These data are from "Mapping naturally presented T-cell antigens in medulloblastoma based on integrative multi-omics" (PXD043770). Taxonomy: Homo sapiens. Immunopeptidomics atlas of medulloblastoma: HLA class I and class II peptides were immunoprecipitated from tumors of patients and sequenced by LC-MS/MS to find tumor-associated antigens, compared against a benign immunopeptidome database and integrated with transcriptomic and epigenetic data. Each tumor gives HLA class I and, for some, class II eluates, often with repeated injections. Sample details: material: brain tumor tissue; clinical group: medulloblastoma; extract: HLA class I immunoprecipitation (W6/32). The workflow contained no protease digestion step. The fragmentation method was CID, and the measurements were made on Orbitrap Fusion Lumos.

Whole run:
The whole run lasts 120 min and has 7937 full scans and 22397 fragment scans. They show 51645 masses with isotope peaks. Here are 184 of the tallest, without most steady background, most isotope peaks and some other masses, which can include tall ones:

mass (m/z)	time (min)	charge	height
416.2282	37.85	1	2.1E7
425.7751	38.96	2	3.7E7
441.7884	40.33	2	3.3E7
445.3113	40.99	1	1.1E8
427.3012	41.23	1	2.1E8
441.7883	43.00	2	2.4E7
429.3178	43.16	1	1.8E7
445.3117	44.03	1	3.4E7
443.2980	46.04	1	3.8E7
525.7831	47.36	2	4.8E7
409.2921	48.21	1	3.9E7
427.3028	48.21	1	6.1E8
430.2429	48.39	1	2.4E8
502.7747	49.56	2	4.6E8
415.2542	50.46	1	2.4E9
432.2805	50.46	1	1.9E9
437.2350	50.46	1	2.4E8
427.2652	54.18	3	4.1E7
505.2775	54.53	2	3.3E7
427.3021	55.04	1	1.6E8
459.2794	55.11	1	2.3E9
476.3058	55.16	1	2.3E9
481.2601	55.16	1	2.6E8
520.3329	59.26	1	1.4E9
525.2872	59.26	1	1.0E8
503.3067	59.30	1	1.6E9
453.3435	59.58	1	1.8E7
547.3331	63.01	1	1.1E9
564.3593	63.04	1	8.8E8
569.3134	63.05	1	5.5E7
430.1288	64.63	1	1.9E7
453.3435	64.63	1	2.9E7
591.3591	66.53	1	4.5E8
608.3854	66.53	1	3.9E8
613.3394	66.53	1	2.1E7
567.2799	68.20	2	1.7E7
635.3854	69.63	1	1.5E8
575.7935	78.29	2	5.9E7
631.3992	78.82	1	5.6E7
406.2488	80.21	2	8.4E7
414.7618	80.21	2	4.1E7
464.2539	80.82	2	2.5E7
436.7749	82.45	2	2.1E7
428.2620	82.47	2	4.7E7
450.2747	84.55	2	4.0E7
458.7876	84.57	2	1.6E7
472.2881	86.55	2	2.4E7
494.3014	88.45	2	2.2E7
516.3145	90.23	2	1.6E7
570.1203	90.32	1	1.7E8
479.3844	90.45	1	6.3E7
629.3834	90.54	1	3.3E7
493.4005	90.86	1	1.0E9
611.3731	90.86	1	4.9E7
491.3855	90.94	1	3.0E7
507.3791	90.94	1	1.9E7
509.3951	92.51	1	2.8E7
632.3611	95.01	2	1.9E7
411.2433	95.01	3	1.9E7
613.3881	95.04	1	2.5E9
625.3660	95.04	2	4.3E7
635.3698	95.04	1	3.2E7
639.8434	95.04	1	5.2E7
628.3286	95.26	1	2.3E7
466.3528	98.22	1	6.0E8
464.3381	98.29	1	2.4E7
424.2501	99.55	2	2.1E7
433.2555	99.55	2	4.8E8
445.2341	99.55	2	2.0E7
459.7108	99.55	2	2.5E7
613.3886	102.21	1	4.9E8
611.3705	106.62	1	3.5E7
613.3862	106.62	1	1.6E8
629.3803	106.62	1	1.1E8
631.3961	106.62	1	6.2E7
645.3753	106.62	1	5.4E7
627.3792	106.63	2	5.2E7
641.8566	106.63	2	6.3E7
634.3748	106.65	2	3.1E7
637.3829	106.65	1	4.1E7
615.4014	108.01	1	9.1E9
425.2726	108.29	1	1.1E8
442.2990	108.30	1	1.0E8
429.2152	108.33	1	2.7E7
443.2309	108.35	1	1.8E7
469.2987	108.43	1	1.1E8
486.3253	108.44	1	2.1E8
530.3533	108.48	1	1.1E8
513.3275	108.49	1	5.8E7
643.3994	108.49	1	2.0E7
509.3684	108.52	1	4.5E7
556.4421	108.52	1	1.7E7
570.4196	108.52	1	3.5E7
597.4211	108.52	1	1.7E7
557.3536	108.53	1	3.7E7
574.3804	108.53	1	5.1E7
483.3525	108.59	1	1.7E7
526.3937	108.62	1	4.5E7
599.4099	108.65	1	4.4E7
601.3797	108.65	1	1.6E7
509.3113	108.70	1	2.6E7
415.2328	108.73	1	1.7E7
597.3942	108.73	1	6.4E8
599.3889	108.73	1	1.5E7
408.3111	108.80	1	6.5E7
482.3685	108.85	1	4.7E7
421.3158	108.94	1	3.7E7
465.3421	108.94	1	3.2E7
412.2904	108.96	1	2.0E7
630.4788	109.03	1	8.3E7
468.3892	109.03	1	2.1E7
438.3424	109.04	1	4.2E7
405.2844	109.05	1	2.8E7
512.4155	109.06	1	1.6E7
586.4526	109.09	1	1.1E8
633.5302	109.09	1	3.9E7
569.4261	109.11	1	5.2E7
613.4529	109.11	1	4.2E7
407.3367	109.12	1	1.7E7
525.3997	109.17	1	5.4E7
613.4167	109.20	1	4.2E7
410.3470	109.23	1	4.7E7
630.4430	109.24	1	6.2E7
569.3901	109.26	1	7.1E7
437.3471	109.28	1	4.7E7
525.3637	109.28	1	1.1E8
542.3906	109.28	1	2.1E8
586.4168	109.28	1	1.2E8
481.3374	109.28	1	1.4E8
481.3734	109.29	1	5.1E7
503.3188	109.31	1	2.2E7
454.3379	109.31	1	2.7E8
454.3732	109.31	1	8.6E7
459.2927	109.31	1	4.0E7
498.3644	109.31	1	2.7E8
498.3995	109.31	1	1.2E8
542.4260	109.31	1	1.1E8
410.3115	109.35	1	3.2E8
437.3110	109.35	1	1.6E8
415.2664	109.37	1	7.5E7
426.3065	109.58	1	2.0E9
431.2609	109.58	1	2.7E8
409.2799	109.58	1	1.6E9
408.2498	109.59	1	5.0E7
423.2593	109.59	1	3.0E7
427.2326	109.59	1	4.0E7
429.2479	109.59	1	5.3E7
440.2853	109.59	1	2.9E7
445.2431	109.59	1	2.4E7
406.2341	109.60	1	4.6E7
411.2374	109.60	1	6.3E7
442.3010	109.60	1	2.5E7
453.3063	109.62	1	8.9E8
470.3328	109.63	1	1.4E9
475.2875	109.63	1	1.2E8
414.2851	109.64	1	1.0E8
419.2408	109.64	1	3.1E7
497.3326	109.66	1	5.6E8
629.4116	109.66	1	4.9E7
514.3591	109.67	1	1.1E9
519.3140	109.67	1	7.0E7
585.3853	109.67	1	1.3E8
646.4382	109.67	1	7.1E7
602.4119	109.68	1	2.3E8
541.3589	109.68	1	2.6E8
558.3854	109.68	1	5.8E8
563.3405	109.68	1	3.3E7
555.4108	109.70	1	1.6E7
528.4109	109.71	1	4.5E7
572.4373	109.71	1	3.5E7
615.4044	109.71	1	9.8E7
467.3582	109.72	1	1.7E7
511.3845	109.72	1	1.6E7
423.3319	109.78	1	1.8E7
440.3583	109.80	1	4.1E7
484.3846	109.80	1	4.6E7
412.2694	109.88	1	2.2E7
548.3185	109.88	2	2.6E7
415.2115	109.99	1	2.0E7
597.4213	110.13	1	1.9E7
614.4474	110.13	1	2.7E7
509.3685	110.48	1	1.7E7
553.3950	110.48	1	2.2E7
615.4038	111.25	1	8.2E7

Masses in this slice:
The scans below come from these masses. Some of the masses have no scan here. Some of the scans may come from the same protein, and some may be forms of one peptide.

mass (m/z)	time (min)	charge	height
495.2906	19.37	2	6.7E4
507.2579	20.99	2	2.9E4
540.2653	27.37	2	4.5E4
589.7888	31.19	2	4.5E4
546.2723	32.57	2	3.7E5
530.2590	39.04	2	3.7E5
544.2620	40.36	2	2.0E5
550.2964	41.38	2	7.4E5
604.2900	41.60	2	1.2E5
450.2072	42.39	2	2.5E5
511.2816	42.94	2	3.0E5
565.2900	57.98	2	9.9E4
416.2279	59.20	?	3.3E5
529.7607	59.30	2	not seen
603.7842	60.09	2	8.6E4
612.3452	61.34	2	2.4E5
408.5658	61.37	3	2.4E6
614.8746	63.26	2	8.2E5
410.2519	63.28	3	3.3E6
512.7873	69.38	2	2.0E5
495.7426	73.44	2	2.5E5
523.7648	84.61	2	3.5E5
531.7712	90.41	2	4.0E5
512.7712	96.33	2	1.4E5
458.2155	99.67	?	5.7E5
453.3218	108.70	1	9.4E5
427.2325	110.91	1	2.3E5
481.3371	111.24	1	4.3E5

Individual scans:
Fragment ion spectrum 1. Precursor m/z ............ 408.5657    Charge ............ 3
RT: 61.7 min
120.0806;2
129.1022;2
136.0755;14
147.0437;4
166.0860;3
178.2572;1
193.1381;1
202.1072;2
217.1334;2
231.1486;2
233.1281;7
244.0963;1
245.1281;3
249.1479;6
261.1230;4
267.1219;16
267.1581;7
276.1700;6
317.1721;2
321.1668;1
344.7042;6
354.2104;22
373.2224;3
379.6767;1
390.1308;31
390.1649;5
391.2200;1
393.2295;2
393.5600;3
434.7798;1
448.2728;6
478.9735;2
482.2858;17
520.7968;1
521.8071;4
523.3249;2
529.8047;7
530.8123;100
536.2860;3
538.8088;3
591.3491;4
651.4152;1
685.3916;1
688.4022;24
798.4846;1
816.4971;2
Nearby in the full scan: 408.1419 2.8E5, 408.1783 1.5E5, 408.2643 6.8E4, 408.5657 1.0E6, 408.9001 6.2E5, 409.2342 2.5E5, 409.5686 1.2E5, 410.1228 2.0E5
Sequence: YPFKPPKVTF 0.99
Source protein: Ubiquitin-conjugating enzyme E2 E1 (UBE2E1, P51965) (or a close relative)
Matched peaks:
530.81 → y9 2+
688.40 → y6
354.21 → y9 3+
482.29 → y8 2+
136.08 → Imm-Y
529.80 → b9 2+
233.13 → a2
276.17 → int FK
344.70 → y6 2+
521.81 → y9-H2O 2+
591.35 → y5
261.12 → b2
166.09 → y1
373.22 → int PFK
245.13 → int PF
536.29 → b4
120.08 → Imm-F
816.50 → y7
217.13 → int PF-CO
523.32 → int PPKVT
317.17 → b5 2+
798.48 → y7-H2O
520.80 → b9-H2O 2+

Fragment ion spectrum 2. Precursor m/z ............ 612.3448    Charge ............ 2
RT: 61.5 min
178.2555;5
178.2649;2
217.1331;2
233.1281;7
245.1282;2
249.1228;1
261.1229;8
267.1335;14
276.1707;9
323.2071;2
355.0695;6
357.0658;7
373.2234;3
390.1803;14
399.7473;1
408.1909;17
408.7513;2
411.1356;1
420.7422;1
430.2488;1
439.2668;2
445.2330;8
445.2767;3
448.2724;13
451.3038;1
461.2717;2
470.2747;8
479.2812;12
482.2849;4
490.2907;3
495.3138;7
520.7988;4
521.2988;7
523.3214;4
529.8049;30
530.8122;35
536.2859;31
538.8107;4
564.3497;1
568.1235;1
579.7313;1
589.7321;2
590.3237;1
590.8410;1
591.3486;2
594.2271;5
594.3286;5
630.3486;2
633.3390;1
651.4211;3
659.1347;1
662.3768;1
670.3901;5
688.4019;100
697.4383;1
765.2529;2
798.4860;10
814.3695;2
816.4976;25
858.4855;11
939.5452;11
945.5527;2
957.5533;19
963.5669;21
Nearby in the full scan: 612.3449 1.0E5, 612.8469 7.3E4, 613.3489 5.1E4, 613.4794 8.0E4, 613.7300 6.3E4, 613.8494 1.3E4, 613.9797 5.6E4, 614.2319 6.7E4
Same neutral mass as scan 1, in a different charge state and at about the same time. Shared peaks include that scan's b2, b4, b9 2+, y5, y6, y7, y8 2+ and y9 2+.
Sequence: YPFKPPKVTF 0.99
Source protein: Ubiquitin-conjugating enzyme E2 E1 (UBE2E1, P51965) (or a close relative)
Matched peaks:
688.40 → y6
530.81 → y9 2+
536.29 → b4
529.80 → b9 2+
816.50 → y7
963.57 → y8
957.55 → b8
408.19 → b3
390.18 → b3-H2O
267.13 → y2
479.28 → b8 2+
858.49 → b7
939.55 → b8-H2O
798.49 → y7-H2O
276.17 → int FK
470.27 → b8-H2O 2+
261.12 → b2
233.13 → a2
670.39 → y6-H2O
482.28 → y8 2+
523.32 → int PPKVT
520.80 → b9-H2O 2+
373.22 → int PFK
945.55 → y8-H2O
323.21 → int KPP
217.13 → int PF-CO
408.75 → y7 2+
591.35 → y5
245.13 → int PF
399.75 → y7-H2O 2+
420.74 → b7-H2O 2+
633.34 → b5
249.12 → y2-H2O
451.30 → int KPPK

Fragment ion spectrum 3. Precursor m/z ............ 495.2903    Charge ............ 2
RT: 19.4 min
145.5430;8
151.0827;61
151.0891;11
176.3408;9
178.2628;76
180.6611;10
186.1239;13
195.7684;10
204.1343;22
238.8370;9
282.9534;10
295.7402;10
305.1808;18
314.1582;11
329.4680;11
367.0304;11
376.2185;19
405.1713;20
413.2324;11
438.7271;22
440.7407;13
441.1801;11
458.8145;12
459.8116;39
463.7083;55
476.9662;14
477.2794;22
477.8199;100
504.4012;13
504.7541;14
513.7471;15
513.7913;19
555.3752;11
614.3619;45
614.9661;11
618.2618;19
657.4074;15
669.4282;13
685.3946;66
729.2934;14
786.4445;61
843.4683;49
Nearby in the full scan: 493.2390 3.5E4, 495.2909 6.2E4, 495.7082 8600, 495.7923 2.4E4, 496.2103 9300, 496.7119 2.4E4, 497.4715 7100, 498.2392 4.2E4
Sequence: RLGSTVATGK 0.90
Source protein: U3 small nucleolar RNA-associated protein 4 homolog (UTP4, Q969X6)
Matched peaks:
685.39 → b7
786.44 → b8
843.47 → b9
614.36 → b6
204.13 → y2
376.22 → y4
305.18 → y3
657.41 → a7
186.12 → y2-H2O
413.23 → b9-H2O 2+

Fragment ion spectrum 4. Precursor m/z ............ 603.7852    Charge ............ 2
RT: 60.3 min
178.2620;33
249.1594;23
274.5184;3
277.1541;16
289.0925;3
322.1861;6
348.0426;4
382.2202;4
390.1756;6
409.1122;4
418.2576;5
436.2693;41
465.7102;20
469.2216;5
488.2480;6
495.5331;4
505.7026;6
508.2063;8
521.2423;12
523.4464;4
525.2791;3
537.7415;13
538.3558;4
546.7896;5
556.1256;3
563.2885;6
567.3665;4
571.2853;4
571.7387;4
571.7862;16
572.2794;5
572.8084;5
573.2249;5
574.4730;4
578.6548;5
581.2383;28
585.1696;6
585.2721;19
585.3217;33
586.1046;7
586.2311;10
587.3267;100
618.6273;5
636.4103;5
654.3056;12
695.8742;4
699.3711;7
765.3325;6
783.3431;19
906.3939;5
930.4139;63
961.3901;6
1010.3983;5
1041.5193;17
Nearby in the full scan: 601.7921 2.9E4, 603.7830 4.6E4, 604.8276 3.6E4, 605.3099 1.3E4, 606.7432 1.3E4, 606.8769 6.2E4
Sequence: LYFENAM[+15.9949]RF 0.99
Source protein: Endothelin-converting enzyme 1 (ECE1, P42892)
Matched peaks:
930.41 → y7
249.16 → a2
465.71 → y7 2+
783.34 → y6
571.79 → parent-CH4SO 2+
277.15 → b2
521.24 → b8 2+
654.31 → y5
322.19 → y2
765.33 → y6-H2O
469.22 → y3

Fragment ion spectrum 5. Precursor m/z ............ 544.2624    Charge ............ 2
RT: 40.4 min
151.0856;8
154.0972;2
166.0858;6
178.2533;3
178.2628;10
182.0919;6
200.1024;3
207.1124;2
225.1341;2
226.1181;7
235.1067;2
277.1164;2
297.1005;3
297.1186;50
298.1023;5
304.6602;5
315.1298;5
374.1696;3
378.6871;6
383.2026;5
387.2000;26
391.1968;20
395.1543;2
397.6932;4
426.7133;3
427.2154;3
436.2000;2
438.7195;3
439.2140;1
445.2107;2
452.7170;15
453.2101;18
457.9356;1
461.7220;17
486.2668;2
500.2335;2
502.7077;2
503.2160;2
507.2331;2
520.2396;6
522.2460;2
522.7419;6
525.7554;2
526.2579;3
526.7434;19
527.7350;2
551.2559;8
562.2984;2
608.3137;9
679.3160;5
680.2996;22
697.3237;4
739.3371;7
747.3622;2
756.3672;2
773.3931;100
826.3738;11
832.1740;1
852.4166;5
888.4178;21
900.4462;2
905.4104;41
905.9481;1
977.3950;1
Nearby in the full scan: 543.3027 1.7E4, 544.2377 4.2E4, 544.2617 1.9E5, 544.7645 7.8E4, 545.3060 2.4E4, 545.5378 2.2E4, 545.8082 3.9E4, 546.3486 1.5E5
Sequence: QADPREPQF 0.99
Source protein: DENN domain-containing protein 5A (DENND5A, Q6IQ26)
Matched peaks:
773.39 → y6
297.12 → b3-H2O
905.41 → b8-NH3
387.20 → y6 2+
680.30 → b6-NH3
888.42 → y7
391.20 → y3
453.21 → b8-NH3 2+
461.72 → b8 2+
452.72 → b8-H2O 2+
608.31 → int PREPQ
551.26 → b5-NH3
226.12 → int PQ
520.24 → y4
182.09 → b2-H2O
378.69 → y6-NH3 2+
166.09 → y1
298.10 → b3-NH3
679.32 → b6-H2O
383.20 → int PRE
315.13 → b3
697.32 → b6
397.69 → b7 2+
200.10 → b2
374.17 → y3-NH3
436.20 → y7-NH3 2+
277.12 → y2-NH3
756.37 → y6-NH3
395.15 → b4-NH3
503.22 → y4-NH3

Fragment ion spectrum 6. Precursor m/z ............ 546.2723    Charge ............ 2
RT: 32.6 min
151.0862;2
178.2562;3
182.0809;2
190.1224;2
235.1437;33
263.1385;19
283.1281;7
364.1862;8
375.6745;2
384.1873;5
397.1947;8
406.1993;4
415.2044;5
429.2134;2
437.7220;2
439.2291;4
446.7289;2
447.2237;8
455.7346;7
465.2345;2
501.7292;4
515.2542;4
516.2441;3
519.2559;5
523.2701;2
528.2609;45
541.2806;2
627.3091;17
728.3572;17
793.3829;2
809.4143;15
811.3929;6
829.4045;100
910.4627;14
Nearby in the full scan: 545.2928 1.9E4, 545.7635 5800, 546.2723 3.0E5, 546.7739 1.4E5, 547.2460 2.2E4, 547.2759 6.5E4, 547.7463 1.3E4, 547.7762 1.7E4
Sequence: YVTTSTRTY 0.99
Source protein: Vimentin (VIM, P08670)
Matched peaks:
829.40 → y7
235.14 → a2
263.14 → b2
627.31 → y5
728.36 → y6
809.41 → b7
910.46 → b8
364.19 → b3
447.22 → b4-H2O
283.13 → y2
455.73 → b8 2+
811.39 → y7-H2O
415.20 → y7 2+
439.23 → y3
406.20 → y7-H2O 2+
446.73 → b8-H2O 2+
465.23 → b4
182.08 → y1

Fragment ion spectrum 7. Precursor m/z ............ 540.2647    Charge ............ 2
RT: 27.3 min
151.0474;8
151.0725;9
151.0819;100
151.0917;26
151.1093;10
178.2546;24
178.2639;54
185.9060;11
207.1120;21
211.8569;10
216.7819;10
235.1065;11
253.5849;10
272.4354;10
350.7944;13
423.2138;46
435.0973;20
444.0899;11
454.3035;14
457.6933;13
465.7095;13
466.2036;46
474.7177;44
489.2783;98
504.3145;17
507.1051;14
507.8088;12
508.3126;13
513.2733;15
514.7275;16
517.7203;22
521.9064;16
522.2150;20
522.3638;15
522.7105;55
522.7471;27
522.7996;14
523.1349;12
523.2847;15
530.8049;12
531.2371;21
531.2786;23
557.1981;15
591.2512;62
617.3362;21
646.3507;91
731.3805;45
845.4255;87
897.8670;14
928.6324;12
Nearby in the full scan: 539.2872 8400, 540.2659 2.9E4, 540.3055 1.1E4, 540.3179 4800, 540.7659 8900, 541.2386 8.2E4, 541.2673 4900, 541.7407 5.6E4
Sequence: AYNNQSNRL 0.99
Source protein: U3 small nucleolar RNA-associated protein 4 homolog (UTP4, Q969X6)
Matched peaks:
489.28 → y4
845.43 → y7
591.25 → b5
423.21 → y7 2+
466.20 → b8-NH3 2+
731.38 → y6
474.72 → b8 2+
207.11 → a2
617.34 → y5
465.71 → b8-H2O 2+
235.11 → b2

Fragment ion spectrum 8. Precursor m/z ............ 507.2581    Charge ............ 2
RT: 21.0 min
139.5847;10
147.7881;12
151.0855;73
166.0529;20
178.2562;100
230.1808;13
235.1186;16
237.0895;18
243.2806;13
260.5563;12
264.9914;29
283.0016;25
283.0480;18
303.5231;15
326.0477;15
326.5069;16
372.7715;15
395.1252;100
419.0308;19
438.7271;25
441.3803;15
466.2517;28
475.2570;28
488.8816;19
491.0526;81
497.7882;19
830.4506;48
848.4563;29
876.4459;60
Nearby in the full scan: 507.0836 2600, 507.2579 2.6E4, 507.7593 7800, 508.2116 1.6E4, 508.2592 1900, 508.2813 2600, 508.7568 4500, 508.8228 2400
Sequence: HPKIETAAM[+15.9949] 0.99
Source protein: Prolow-density lipoprotein receptor-related protein 1 (LRP1, Q07954)
Matched peaks:
876.45 → y8
830.45 → b8-H2O
848.46 → b8
475.26 → parent-CH4SO 2+
438.73 → y8 2+
166.05 → y1
237.09 → y2
235.12 → b2

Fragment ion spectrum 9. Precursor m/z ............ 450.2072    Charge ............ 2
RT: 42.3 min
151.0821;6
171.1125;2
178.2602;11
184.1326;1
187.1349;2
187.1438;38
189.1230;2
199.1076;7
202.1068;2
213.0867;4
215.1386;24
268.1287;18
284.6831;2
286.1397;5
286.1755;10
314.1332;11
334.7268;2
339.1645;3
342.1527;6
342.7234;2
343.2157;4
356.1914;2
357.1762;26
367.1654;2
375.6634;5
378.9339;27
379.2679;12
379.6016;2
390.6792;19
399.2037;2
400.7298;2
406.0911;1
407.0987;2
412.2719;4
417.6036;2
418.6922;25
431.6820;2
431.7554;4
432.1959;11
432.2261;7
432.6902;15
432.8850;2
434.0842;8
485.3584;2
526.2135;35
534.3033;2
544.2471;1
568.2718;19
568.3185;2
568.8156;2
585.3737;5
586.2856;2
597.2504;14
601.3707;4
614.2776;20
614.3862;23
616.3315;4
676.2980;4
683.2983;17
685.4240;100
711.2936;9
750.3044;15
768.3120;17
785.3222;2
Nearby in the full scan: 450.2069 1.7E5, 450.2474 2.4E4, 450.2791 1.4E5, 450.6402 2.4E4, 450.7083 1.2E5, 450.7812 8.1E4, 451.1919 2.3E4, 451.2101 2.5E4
Sequence: TPDPDANGL 0.99
Source protein: Versican core protein (VCAN, P13611)
Matched peaks:
526.21 → b5
357.18 → y4-NH3
568.27 → y6-H2O
683.30 → y7-H2O
768.31 → b8
750.30 → b8-H2O
597.25 → b6
314.13 → b3
711.29 → b7
199.11 → b2
286.14 → a3
189.12 → y2
171.11 → a2
586.29 → y6
356.19 → y4-H2O

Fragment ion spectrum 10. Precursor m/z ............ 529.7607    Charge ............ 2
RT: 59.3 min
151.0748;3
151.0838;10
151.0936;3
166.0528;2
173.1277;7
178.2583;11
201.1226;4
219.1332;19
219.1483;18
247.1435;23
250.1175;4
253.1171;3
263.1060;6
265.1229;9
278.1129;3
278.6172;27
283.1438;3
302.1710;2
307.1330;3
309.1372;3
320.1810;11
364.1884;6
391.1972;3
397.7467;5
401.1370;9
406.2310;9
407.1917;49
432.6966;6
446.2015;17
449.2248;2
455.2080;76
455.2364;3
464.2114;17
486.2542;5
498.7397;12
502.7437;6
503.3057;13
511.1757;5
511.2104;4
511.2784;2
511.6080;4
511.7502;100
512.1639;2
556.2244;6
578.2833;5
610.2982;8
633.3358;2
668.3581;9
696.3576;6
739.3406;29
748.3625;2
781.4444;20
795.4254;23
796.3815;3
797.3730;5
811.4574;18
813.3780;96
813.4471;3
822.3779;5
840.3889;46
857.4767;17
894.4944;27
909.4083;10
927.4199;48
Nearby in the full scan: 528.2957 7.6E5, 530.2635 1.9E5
Sequence: HPIDFETSL 0.99
Source protein: PH and SEC7 domain-containing protein 3 (PSD3, Q9NYI0)
Matched peaks:
455.21 → b8-H2O 2+
927.42 → b8
840.39 → b7
739.34 → b6
219.13 → y2
464.21 → b8 2+
320.18 → y3
909.41 → b8-H2O
610.30 → b5
578.28 → y5-H2O
822.38 → b7-H2O
201.12 → y2-H2O
449.22 → y4
302.17 → y3-H2O

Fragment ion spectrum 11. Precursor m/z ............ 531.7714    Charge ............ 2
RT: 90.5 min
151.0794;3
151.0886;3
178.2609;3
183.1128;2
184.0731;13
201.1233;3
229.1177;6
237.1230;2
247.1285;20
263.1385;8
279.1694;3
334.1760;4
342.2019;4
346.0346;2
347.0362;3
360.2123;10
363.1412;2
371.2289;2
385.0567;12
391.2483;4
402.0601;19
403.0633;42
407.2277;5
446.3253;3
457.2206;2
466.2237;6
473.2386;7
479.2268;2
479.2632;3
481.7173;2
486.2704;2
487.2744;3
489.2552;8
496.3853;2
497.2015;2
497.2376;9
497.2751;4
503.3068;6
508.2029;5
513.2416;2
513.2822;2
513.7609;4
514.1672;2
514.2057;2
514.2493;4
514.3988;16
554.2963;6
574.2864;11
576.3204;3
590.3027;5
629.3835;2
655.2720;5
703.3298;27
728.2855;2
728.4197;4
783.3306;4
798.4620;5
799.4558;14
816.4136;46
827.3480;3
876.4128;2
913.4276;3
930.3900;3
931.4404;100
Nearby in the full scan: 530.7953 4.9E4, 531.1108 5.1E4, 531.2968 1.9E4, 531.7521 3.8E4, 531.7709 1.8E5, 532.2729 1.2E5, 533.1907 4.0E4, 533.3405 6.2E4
Sequence: LPDFTELDL 0.99
Source protein: MHC class II regulatory factor RFX1 (RFX1, P22670)
Matched peaks:
931.44 → b8
816.41 → b7
703.33 → b6
247.13 → y2
574.29 → b5
360.21 → y3
489.26 → y4
473.24 → b4
229.12 → y2-H2O
590.30 → y5
342.20 → y3-H2O
913.43 → b8-H2O
Probably mixed in: SYADAFQFL (2+), giving y2 279.17, y3 407.23, b5 508.20, y4 554.30, b6 655.27, b7 783.33

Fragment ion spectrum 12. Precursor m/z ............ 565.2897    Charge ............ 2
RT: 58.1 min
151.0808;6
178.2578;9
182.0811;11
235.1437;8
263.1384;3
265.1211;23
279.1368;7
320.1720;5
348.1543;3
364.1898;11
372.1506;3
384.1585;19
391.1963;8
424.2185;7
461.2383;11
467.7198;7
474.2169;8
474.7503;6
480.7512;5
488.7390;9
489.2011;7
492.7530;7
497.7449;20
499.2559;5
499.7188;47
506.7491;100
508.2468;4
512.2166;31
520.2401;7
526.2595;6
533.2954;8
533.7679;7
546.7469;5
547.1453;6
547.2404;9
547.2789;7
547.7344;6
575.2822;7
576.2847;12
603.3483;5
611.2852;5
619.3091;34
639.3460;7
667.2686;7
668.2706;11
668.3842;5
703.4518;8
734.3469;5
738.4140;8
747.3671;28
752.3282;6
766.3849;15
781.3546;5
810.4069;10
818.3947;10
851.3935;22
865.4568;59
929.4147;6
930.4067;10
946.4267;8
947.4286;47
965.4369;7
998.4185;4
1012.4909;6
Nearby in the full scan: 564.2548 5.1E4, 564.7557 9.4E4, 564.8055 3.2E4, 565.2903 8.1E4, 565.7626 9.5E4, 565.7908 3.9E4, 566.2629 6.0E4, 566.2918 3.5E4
Sequence: RYPTTFVM[+15.9949]V 0.99
Source protein: PRA1 family protein 3 (ARL6IP5, O75915)
Matched peaks:
506.75 → b8 2+
865.46 → b7
265.12 → y2
497.74 → b8-H2O 2+
766.38 → b6
364.19 → y3
810.41 → y7
1012.49 → b8
320.17 → b2
Probably mixed in: VYQEVQAM[+15.9949]F (2+), giving b2 263.14, y3 384.16, b3 391.20, y4 512.22, b4 520.24, y5 611.29, b5 619.31, b6 747.37, b8 965.44

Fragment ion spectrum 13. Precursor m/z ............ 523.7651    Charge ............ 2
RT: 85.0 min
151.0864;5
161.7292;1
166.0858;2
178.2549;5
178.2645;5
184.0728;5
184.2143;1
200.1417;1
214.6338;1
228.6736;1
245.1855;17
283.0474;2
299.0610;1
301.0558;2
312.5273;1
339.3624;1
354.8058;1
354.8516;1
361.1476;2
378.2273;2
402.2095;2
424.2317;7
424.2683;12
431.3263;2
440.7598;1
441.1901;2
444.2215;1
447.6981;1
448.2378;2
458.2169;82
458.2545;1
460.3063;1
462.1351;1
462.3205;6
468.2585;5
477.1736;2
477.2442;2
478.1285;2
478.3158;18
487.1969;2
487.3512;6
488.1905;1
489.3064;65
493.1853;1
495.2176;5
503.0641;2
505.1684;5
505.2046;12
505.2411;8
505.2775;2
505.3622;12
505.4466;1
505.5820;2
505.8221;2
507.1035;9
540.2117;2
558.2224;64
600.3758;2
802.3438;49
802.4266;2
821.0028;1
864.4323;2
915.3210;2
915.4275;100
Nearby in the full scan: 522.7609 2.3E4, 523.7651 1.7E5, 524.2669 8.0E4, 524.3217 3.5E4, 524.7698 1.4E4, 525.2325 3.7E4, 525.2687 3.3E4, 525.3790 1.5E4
Sequence: M[+15.9949]PDPTPFLL 0.98
Source protein: Coiled-coil domain-containing protein 92 (CCDC92, Q53HC0)
Matched peaks:
915.43 → b8
489.31 → y4
558.22 → b5
802.34 → b7
245.19 → y2
802.43 → y7
540.21 → b5-H2O

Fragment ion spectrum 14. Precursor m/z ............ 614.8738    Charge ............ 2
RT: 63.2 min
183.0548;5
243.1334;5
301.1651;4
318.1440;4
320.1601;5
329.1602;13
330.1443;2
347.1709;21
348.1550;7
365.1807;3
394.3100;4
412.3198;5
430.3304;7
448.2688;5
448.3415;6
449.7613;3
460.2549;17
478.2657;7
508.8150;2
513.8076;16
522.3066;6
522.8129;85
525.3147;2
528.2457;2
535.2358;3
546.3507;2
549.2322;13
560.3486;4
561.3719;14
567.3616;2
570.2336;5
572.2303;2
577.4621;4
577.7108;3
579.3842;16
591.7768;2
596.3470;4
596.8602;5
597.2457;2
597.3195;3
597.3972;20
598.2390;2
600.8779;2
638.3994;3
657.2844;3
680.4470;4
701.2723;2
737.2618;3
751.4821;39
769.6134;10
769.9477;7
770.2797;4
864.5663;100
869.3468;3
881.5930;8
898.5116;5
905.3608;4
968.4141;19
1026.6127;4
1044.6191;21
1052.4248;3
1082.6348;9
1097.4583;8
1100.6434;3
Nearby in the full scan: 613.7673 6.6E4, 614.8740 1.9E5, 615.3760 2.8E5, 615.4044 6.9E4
Sequence: IPRASLLLSKM 0.85
Source protein: AP-5 complex subunit zeta-1 (AP5Z1, O43299)
Matched peaks:
864.57 → b8
751.48 → b7
347.17 → y3-H2O
460.25 → y4-H2O
348.16 → y3-NH3
478.27 → y4
365.18 → y3
638.40 → b6
525.31 → b5

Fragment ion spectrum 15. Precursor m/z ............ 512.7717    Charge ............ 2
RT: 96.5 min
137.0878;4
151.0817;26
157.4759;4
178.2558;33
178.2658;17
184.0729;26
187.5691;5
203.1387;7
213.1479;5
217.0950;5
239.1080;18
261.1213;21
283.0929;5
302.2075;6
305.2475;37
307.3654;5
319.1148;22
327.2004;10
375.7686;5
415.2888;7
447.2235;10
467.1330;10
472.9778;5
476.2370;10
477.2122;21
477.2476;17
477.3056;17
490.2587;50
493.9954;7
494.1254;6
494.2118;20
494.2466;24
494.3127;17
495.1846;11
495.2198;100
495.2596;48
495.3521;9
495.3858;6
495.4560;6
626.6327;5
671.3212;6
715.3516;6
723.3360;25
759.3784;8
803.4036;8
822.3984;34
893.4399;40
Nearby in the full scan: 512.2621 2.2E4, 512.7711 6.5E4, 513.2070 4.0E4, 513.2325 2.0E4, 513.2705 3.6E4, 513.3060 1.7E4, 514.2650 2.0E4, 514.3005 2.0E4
Sequence: FAFDEIVAL 0.90
Source protein: Coatomer subunit delta (ARCN1, P48444)
Matched peaks:
893.44 → b8
822.40 → b7
723.34 → b6
203.14 → y2
415.29 → y4
302.21 → y3

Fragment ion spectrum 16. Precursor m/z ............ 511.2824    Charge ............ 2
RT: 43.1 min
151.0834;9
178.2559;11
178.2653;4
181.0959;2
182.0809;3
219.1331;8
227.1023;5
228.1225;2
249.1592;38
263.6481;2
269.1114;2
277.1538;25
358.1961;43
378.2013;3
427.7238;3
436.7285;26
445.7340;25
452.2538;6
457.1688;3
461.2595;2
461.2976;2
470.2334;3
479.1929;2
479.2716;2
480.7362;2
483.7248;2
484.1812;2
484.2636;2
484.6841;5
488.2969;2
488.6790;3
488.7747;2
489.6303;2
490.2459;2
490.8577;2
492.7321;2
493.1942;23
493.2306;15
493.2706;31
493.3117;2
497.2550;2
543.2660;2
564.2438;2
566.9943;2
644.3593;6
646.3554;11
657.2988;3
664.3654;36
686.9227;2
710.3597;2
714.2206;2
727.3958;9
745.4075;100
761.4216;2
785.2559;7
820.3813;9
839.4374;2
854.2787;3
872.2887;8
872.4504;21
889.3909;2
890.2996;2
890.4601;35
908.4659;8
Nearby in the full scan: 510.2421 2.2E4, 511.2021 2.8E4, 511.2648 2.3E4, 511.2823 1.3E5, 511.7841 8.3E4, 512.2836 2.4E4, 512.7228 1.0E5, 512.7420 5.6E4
Sequence: IYTKGTPEI 0.99
Source protein: PH and SEC7 domain-containing protein 3 (PSD3, Q9NYI0)
Matched peaks:
745.41 → y7
358.20 → y3
249.16 → a2
664.37 → b6
890.46 → b8
436.73 → b8-H2O 2+
277.15 → b2
445.73 → b8 2+
872.45 → b8-H2O
646.36 → b6-H2O
727.40 → y7-H2O
908.47 → y8
644.36 → y6
227.10 → int PE
378.20 → b3
761.42 → b7

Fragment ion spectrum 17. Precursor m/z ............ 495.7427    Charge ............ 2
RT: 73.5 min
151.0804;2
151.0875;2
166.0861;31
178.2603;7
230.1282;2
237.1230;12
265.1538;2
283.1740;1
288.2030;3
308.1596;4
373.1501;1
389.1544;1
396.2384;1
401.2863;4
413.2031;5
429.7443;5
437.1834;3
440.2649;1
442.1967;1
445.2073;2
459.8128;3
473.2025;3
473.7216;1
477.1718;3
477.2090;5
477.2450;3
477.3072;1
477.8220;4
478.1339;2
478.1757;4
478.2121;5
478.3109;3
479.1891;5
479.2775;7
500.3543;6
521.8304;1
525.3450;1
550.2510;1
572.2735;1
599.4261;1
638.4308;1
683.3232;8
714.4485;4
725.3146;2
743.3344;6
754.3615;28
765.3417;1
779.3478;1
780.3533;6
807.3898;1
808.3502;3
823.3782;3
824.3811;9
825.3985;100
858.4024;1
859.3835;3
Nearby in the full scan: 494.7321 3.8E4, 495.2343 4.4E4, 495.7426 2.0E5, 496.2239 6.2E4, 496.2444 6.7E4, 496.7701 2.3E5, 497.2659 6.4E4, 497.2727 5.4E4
Sequence: LPDEDLAAF 0.90; else LEDDPLAAF 0.10
More than one sequence is compatible with the scan.
Source protein: Constitutive coactivator of PPAR-gamma-like protein 2 (FAM120C, Q9NX05)
Matched peaks (best match):
825.40 → b8
166.09 → y1
754.36 → b7
237.12 → y2
683.32 → b6
308.16 → y3
859.38 → y8-H2O
807.39 → b8-H2O

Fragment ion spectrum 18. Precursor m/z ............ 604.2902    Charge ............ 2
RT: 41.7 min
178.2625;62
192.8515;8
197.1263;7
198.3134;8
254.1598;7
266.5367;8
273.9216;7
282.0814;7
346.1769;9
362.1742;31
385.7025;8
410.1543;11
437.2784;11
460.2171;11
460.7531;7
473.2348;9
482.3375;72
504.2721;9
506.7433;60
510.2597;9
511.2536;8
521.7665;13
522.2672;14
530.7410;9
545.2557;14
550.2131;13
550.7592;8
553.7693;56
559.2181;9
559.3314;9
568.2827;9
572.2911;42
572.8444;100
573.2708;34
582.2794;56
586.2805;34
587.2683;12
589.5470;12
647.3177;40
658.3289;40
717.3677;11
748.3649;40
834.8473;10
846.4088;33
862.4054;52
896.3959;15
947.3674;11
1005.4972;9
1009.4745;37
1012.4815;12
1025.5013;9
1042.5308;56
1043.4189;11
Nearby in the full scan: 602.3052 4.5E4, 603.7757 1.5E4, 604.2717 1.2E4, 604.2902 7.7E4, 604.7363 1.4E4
Sequence: TPFNTREPVM[+15.9949] 0.99
Source protein: HLA class II histocompatibility antigen, DM beta chain (HLA-DMB, P28068)
Matched peaks:
1042.53 → b9
553.77 → y9 2+
862.41 → y7
572.29 → parent-CH4SO 2+
748.36 → y6
647.32 → y5
1009.47 → y8
846.41 → b7
362.17 → y3
522.27 → b9 2+ isotope
545.26 → y9-NH3 2+
521.77 → b9 2+
717.37 → b6
460.22 → b4
1025.50 → b9-NH3
346.18 → b3

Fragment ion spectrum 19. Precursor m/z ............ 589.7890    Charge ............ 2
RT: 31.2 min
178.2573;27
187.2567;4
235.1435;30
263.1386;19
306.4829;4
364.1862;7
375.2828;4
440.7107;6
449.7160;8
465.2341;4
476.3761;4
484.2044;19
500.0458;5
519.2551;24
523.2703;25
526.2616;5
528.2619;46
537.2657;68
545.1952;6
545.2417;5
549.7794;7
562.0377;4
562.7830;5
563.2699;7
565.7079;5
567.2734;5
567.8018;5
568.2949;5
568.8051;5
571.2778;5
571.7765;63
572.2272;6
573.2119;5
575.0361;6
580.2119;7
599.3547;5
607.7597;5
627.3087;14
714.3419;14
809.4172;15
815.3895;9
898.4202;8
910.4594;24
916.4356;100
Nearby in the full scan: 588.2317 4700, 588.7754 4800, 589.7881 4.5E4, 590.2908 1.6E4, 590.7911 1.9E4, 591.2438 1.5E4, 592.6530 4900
Compared with scan 6, the neutral mass is about 87.03 Da heavier. Recurring here: scan 6's b2, b3, b4, b7 and b8. Shifted by that mass: scan 6's y3 to 526.26 (y4 here), y5 to 714.34 (y6 here), y6 to 815.39 (y7 here), y7 to 916.44 (y8 here).
Sequence: YVTTSTRTYS 0.99
Source protein: Vimentin (VIM, P08670)
Matched peaks:
916.44 → y8
537.27 → b9 2+
528.26 → b9-H2O 2+
235.14 → a2
910.46 → b8
263.14 → b2
809.42 → b7
714.34 → y6
627.31 → y5
815.39 → y7
449.72 → y8-H2O 2+
898.42 → y8-H2O
364.19 → b3
526.26 → y4
465.23 → b4

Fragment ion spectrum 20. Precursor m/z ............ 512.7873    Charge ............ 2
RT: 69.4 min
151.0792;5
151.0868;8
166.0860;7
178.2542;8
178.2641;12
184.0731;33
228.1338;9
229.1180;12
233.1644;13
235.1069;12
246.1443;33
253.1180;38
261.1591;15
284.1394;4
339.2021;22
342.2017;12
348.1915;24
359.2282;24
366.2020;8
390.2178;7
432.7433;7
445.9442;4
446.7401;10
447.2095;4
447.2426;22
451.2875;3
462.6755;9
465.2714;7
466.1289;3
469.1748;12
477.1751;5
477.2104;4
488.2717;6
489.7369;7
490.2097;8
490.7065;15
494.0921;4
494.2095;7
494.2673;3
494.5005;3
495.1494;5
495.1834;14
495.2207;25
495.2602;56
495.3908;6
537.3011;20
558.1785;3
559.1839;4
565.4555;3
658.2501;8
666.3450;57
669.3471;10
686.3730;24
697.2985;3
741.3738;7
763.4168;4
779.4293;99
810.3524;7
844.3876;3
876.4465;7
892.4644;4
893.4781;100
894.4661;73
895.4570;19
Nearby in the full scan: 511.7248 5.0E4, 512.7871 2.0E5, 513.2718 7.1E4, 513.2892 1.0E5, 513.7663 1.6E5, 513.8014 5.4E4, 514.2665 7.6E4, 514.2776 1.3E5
Sequence: LPQPTEINL 0.99
Source protein: Peptide chain release factor 1-like, mitochondrial (MTRF1L, Q9UGC7)
Matched peaks:
893.48 → b8
779.43 → b7
666.35 → b6
246.14 → y2
686.37 → y6
359.23 → y3
339.20 → b3
537.30 → b5
342.20 → y3-NH3
229.12 → y2-NH3
669.35 → y6-NH3
228.13 → y2-H2O
876.45 → b8-NH3
488.27 → y4

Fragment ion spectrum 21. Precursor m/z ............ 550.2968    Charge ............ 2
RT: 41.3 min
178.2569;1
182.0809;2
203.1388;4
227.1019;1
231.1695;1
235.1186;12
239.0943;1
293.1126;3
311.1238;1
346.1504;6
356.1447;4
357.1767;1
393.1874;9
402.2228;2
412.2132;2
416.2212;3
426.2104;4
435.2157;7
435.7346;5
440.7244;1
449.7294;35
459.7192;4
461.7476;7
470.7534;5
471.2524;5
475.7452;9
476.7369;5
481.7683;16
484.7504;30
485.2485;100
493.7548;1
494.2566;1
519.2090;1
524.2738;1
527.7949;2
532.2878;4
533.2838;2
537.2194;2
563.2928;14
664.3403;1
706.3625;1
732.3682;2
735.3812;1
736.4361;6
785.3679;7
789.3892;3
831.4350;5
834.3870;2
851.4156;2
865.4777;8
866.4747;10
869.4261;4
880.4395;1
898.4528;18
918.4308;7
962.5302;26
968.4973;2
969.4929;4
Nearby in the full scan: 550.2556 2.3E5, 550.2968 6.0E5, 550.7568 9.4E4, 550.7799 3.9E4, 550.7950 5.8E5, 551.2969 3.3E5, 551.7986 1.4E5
Sequence: HPERVSYVL 0.99
Source protein: Disintegrin and metalloproteinase domain-containing protein 8 (ADAM8, P78325)
Matched peaks:
484.75 → b8 2+
962.53 → y8
481.77 → y8 2+
235.12 → b2
475.75 → b8-H2O 2+
865.48 → y7
435.22 → b7 2+
736.44 → y6
346.15 → b3-H2O
869.43 → b7
426.21 → b7-H2O 2+
732.37 → int PERVSY
968.50 → b8
851.42 → b7-H2O
231.17 → y2
706.36 → b6
Probably mixed in: HPSLQPEEY (2+), giving y1 182.08, y2 311.12, y4 537.22, b5 563.29, b7 789.39, b8 918.43

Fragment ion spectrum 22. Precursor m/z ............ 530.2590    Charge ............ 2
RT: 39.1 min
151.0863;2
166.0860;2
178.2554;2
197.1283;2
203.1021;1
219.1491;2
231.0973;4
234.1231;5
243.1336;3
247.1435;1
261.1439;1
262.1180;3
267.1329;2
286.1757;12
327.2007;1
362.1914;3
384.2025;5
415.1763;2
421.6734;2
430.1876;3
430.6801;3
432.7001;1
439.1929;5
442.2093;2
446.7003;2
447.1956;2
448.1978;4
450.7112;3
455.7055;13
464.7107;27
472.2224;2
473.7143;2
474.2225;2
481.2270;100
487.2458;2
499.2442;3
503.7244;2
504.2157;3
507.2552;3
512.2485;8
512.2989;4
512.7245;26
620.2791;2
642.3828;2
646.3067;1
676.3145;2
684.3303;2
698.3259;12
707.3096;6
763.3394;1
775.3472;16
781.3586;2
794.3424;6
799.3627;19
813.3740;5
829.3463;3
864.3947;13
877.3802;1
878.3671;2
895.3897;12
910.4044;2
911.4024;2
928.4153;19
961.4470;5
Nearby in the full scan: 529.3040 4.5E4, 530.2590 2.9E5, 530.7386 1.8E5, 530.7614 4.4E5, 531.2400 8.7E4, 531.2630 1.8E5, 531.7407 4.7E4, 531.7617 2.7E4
Sequence: FVHQGETEL 0.99
Source protein: Glutamate-rich WD repeat-containing protein 1 (GRWD1, Q9BQ67)
Matched peaks:
464.71 → b8 2+
928.42 → b8
455.71 → b8-H2O 2+
698.33 → b6
813.37 → y7
384.20 → b3
243.13 → y2-H2O
362.19 → y3
781.36 → b7-H2O
676.31 → y6
219.15 → a2
911.40 → b8-H2O isotope
910.40 → b8-H2O
261.14 → y2
247.14 → b2

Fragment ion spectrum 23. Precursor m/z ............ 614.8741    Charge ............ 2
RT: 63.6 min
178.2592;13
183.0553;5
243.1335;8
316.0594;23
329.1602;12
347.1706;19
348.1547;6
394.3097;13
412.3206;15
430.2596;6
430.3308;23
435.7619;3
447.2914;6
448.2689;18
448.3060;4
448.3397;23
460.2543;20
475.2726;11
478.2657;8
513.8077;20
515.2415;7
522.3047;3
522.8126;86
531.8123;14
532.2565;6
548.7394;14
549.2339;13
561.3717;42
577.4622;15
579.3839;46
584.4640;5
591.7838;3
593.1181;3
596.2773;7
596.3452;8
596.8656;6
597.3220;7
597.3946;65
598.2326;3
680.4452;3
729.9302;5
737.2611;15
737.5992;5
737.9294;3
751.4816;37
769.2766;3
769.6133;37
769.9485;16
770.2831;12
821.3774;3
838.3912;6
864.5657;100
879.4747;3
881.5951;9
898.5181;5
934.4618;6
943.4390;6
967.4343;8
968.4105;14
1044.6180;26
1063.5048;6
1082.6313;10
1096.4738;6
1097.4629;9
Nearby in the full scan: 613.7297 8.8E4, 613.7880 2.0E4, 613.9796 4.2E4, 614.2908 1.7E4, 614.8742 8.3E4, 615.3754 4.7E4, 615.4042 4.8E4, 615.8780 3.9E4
Same precursor as scan 14 and at about the same time. The peaks in common include that scan's b7, b8 and y4.
Sequence: IPRASLLLSKM 0.60
Source protein: AP-5 complex subunit zeta-1 (AP5Z1, O43299), if the peptide is right
Matched peaks:
864.57 → b8
751.48 → b7
460.25 → y4-H2O
347.17 → y3-H2O
478.27 → y4
348.15 → y3-NH3

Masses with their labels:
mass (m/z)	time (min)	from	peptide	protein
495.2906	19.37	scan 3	RLGSTVATGK	UTP4
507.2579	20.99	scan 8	HPKIETAAM[+15.9949]	LRP1
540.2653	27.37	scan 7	AYNNQSNRL	UTP4
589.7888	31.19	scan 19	YVTTSTRTYS	VIM
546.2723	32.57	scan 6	YVTTSTRTY	VIM
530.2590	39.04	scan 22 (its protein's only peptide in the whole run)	FVHQGETEL	GRWD1 (rests on one peptide)
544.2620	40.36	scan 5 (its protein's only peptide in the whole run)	QADPREPQF	DENND5A (rests on one peptide)
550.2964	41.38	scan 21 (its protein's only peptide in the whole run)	HPERVSYVL	ADAM8 (rests on one peptide)
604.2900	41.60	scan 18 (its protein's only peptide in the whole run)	TPFNTREPVM[+15.9949]	HLA-DMB (rests on one peptide)
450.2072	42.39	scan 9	TPDPDANGL	VCAN
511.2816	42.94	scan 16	IYTKGTPEI	PSD3
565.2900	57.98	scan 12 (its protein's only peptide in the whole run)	RYPTTFVM[+15.9949]V	ARL6IP5 (rests on one peptide)
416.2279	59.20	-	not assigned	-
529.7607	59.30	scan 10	HPIDFETSL	PSD3
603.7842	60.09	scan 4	LYFENAM[+15.9949]RF	ECE1
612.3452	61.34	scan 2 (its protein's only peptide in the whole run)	YPFKPPKVTF	UBE2E1 (or a close relative) (rests on one peptide)
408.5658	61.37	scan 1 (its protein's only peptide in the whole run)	YPFKPPKVTF	UBE2E1 (or a close relative) (rests on one peptide)
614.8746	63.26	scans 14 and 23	IPRASLLLSKM	AP5Z1
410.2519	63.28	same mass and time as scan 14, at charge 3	IPRASLLLSKM	AP5Z1
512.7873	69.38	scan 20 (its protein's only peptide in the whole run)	LPQPTEINL	MTRF1L (rests on one peptide)
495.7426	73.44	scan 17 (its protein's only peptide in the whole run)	LPDEDLAAF	FAM120C (rests on one peptide)
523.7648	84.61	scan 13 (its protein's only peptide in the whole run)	M[+15.9949]PDPTPFLL	CCDC92 (rests on one peptide)
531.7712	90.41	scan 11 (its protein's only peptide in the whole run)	LPDFTELDL	RFX1 (rests on one peptide)
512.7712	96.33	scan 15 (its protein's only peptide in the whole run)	FAFDEIVAL	ARCN1 (rests on one peptide)
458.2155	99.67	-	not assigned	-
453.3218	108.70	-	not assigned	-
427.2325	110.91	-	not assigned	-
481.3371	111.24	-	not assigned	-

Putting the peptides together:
- Scans 3 and 7: 2 peptides of U3 small nucleolar RNA-associated protein 4 homolog (UTP4, Q969X6). These scans cover residues 23-31 and 359-368 of its 686 residues.
- Scans 6 and 19: 2 peptides of Vimentin (VIM, P08670). These scans cover residues 30-39 of its 466 residues.
- Scans 10 and 16: 2 peptides of PH and SEC7 domain-containing protein 3 (PSD3, Q9NYI0). These scans cover residues 318-326 and 532-540 of its 1048 residues.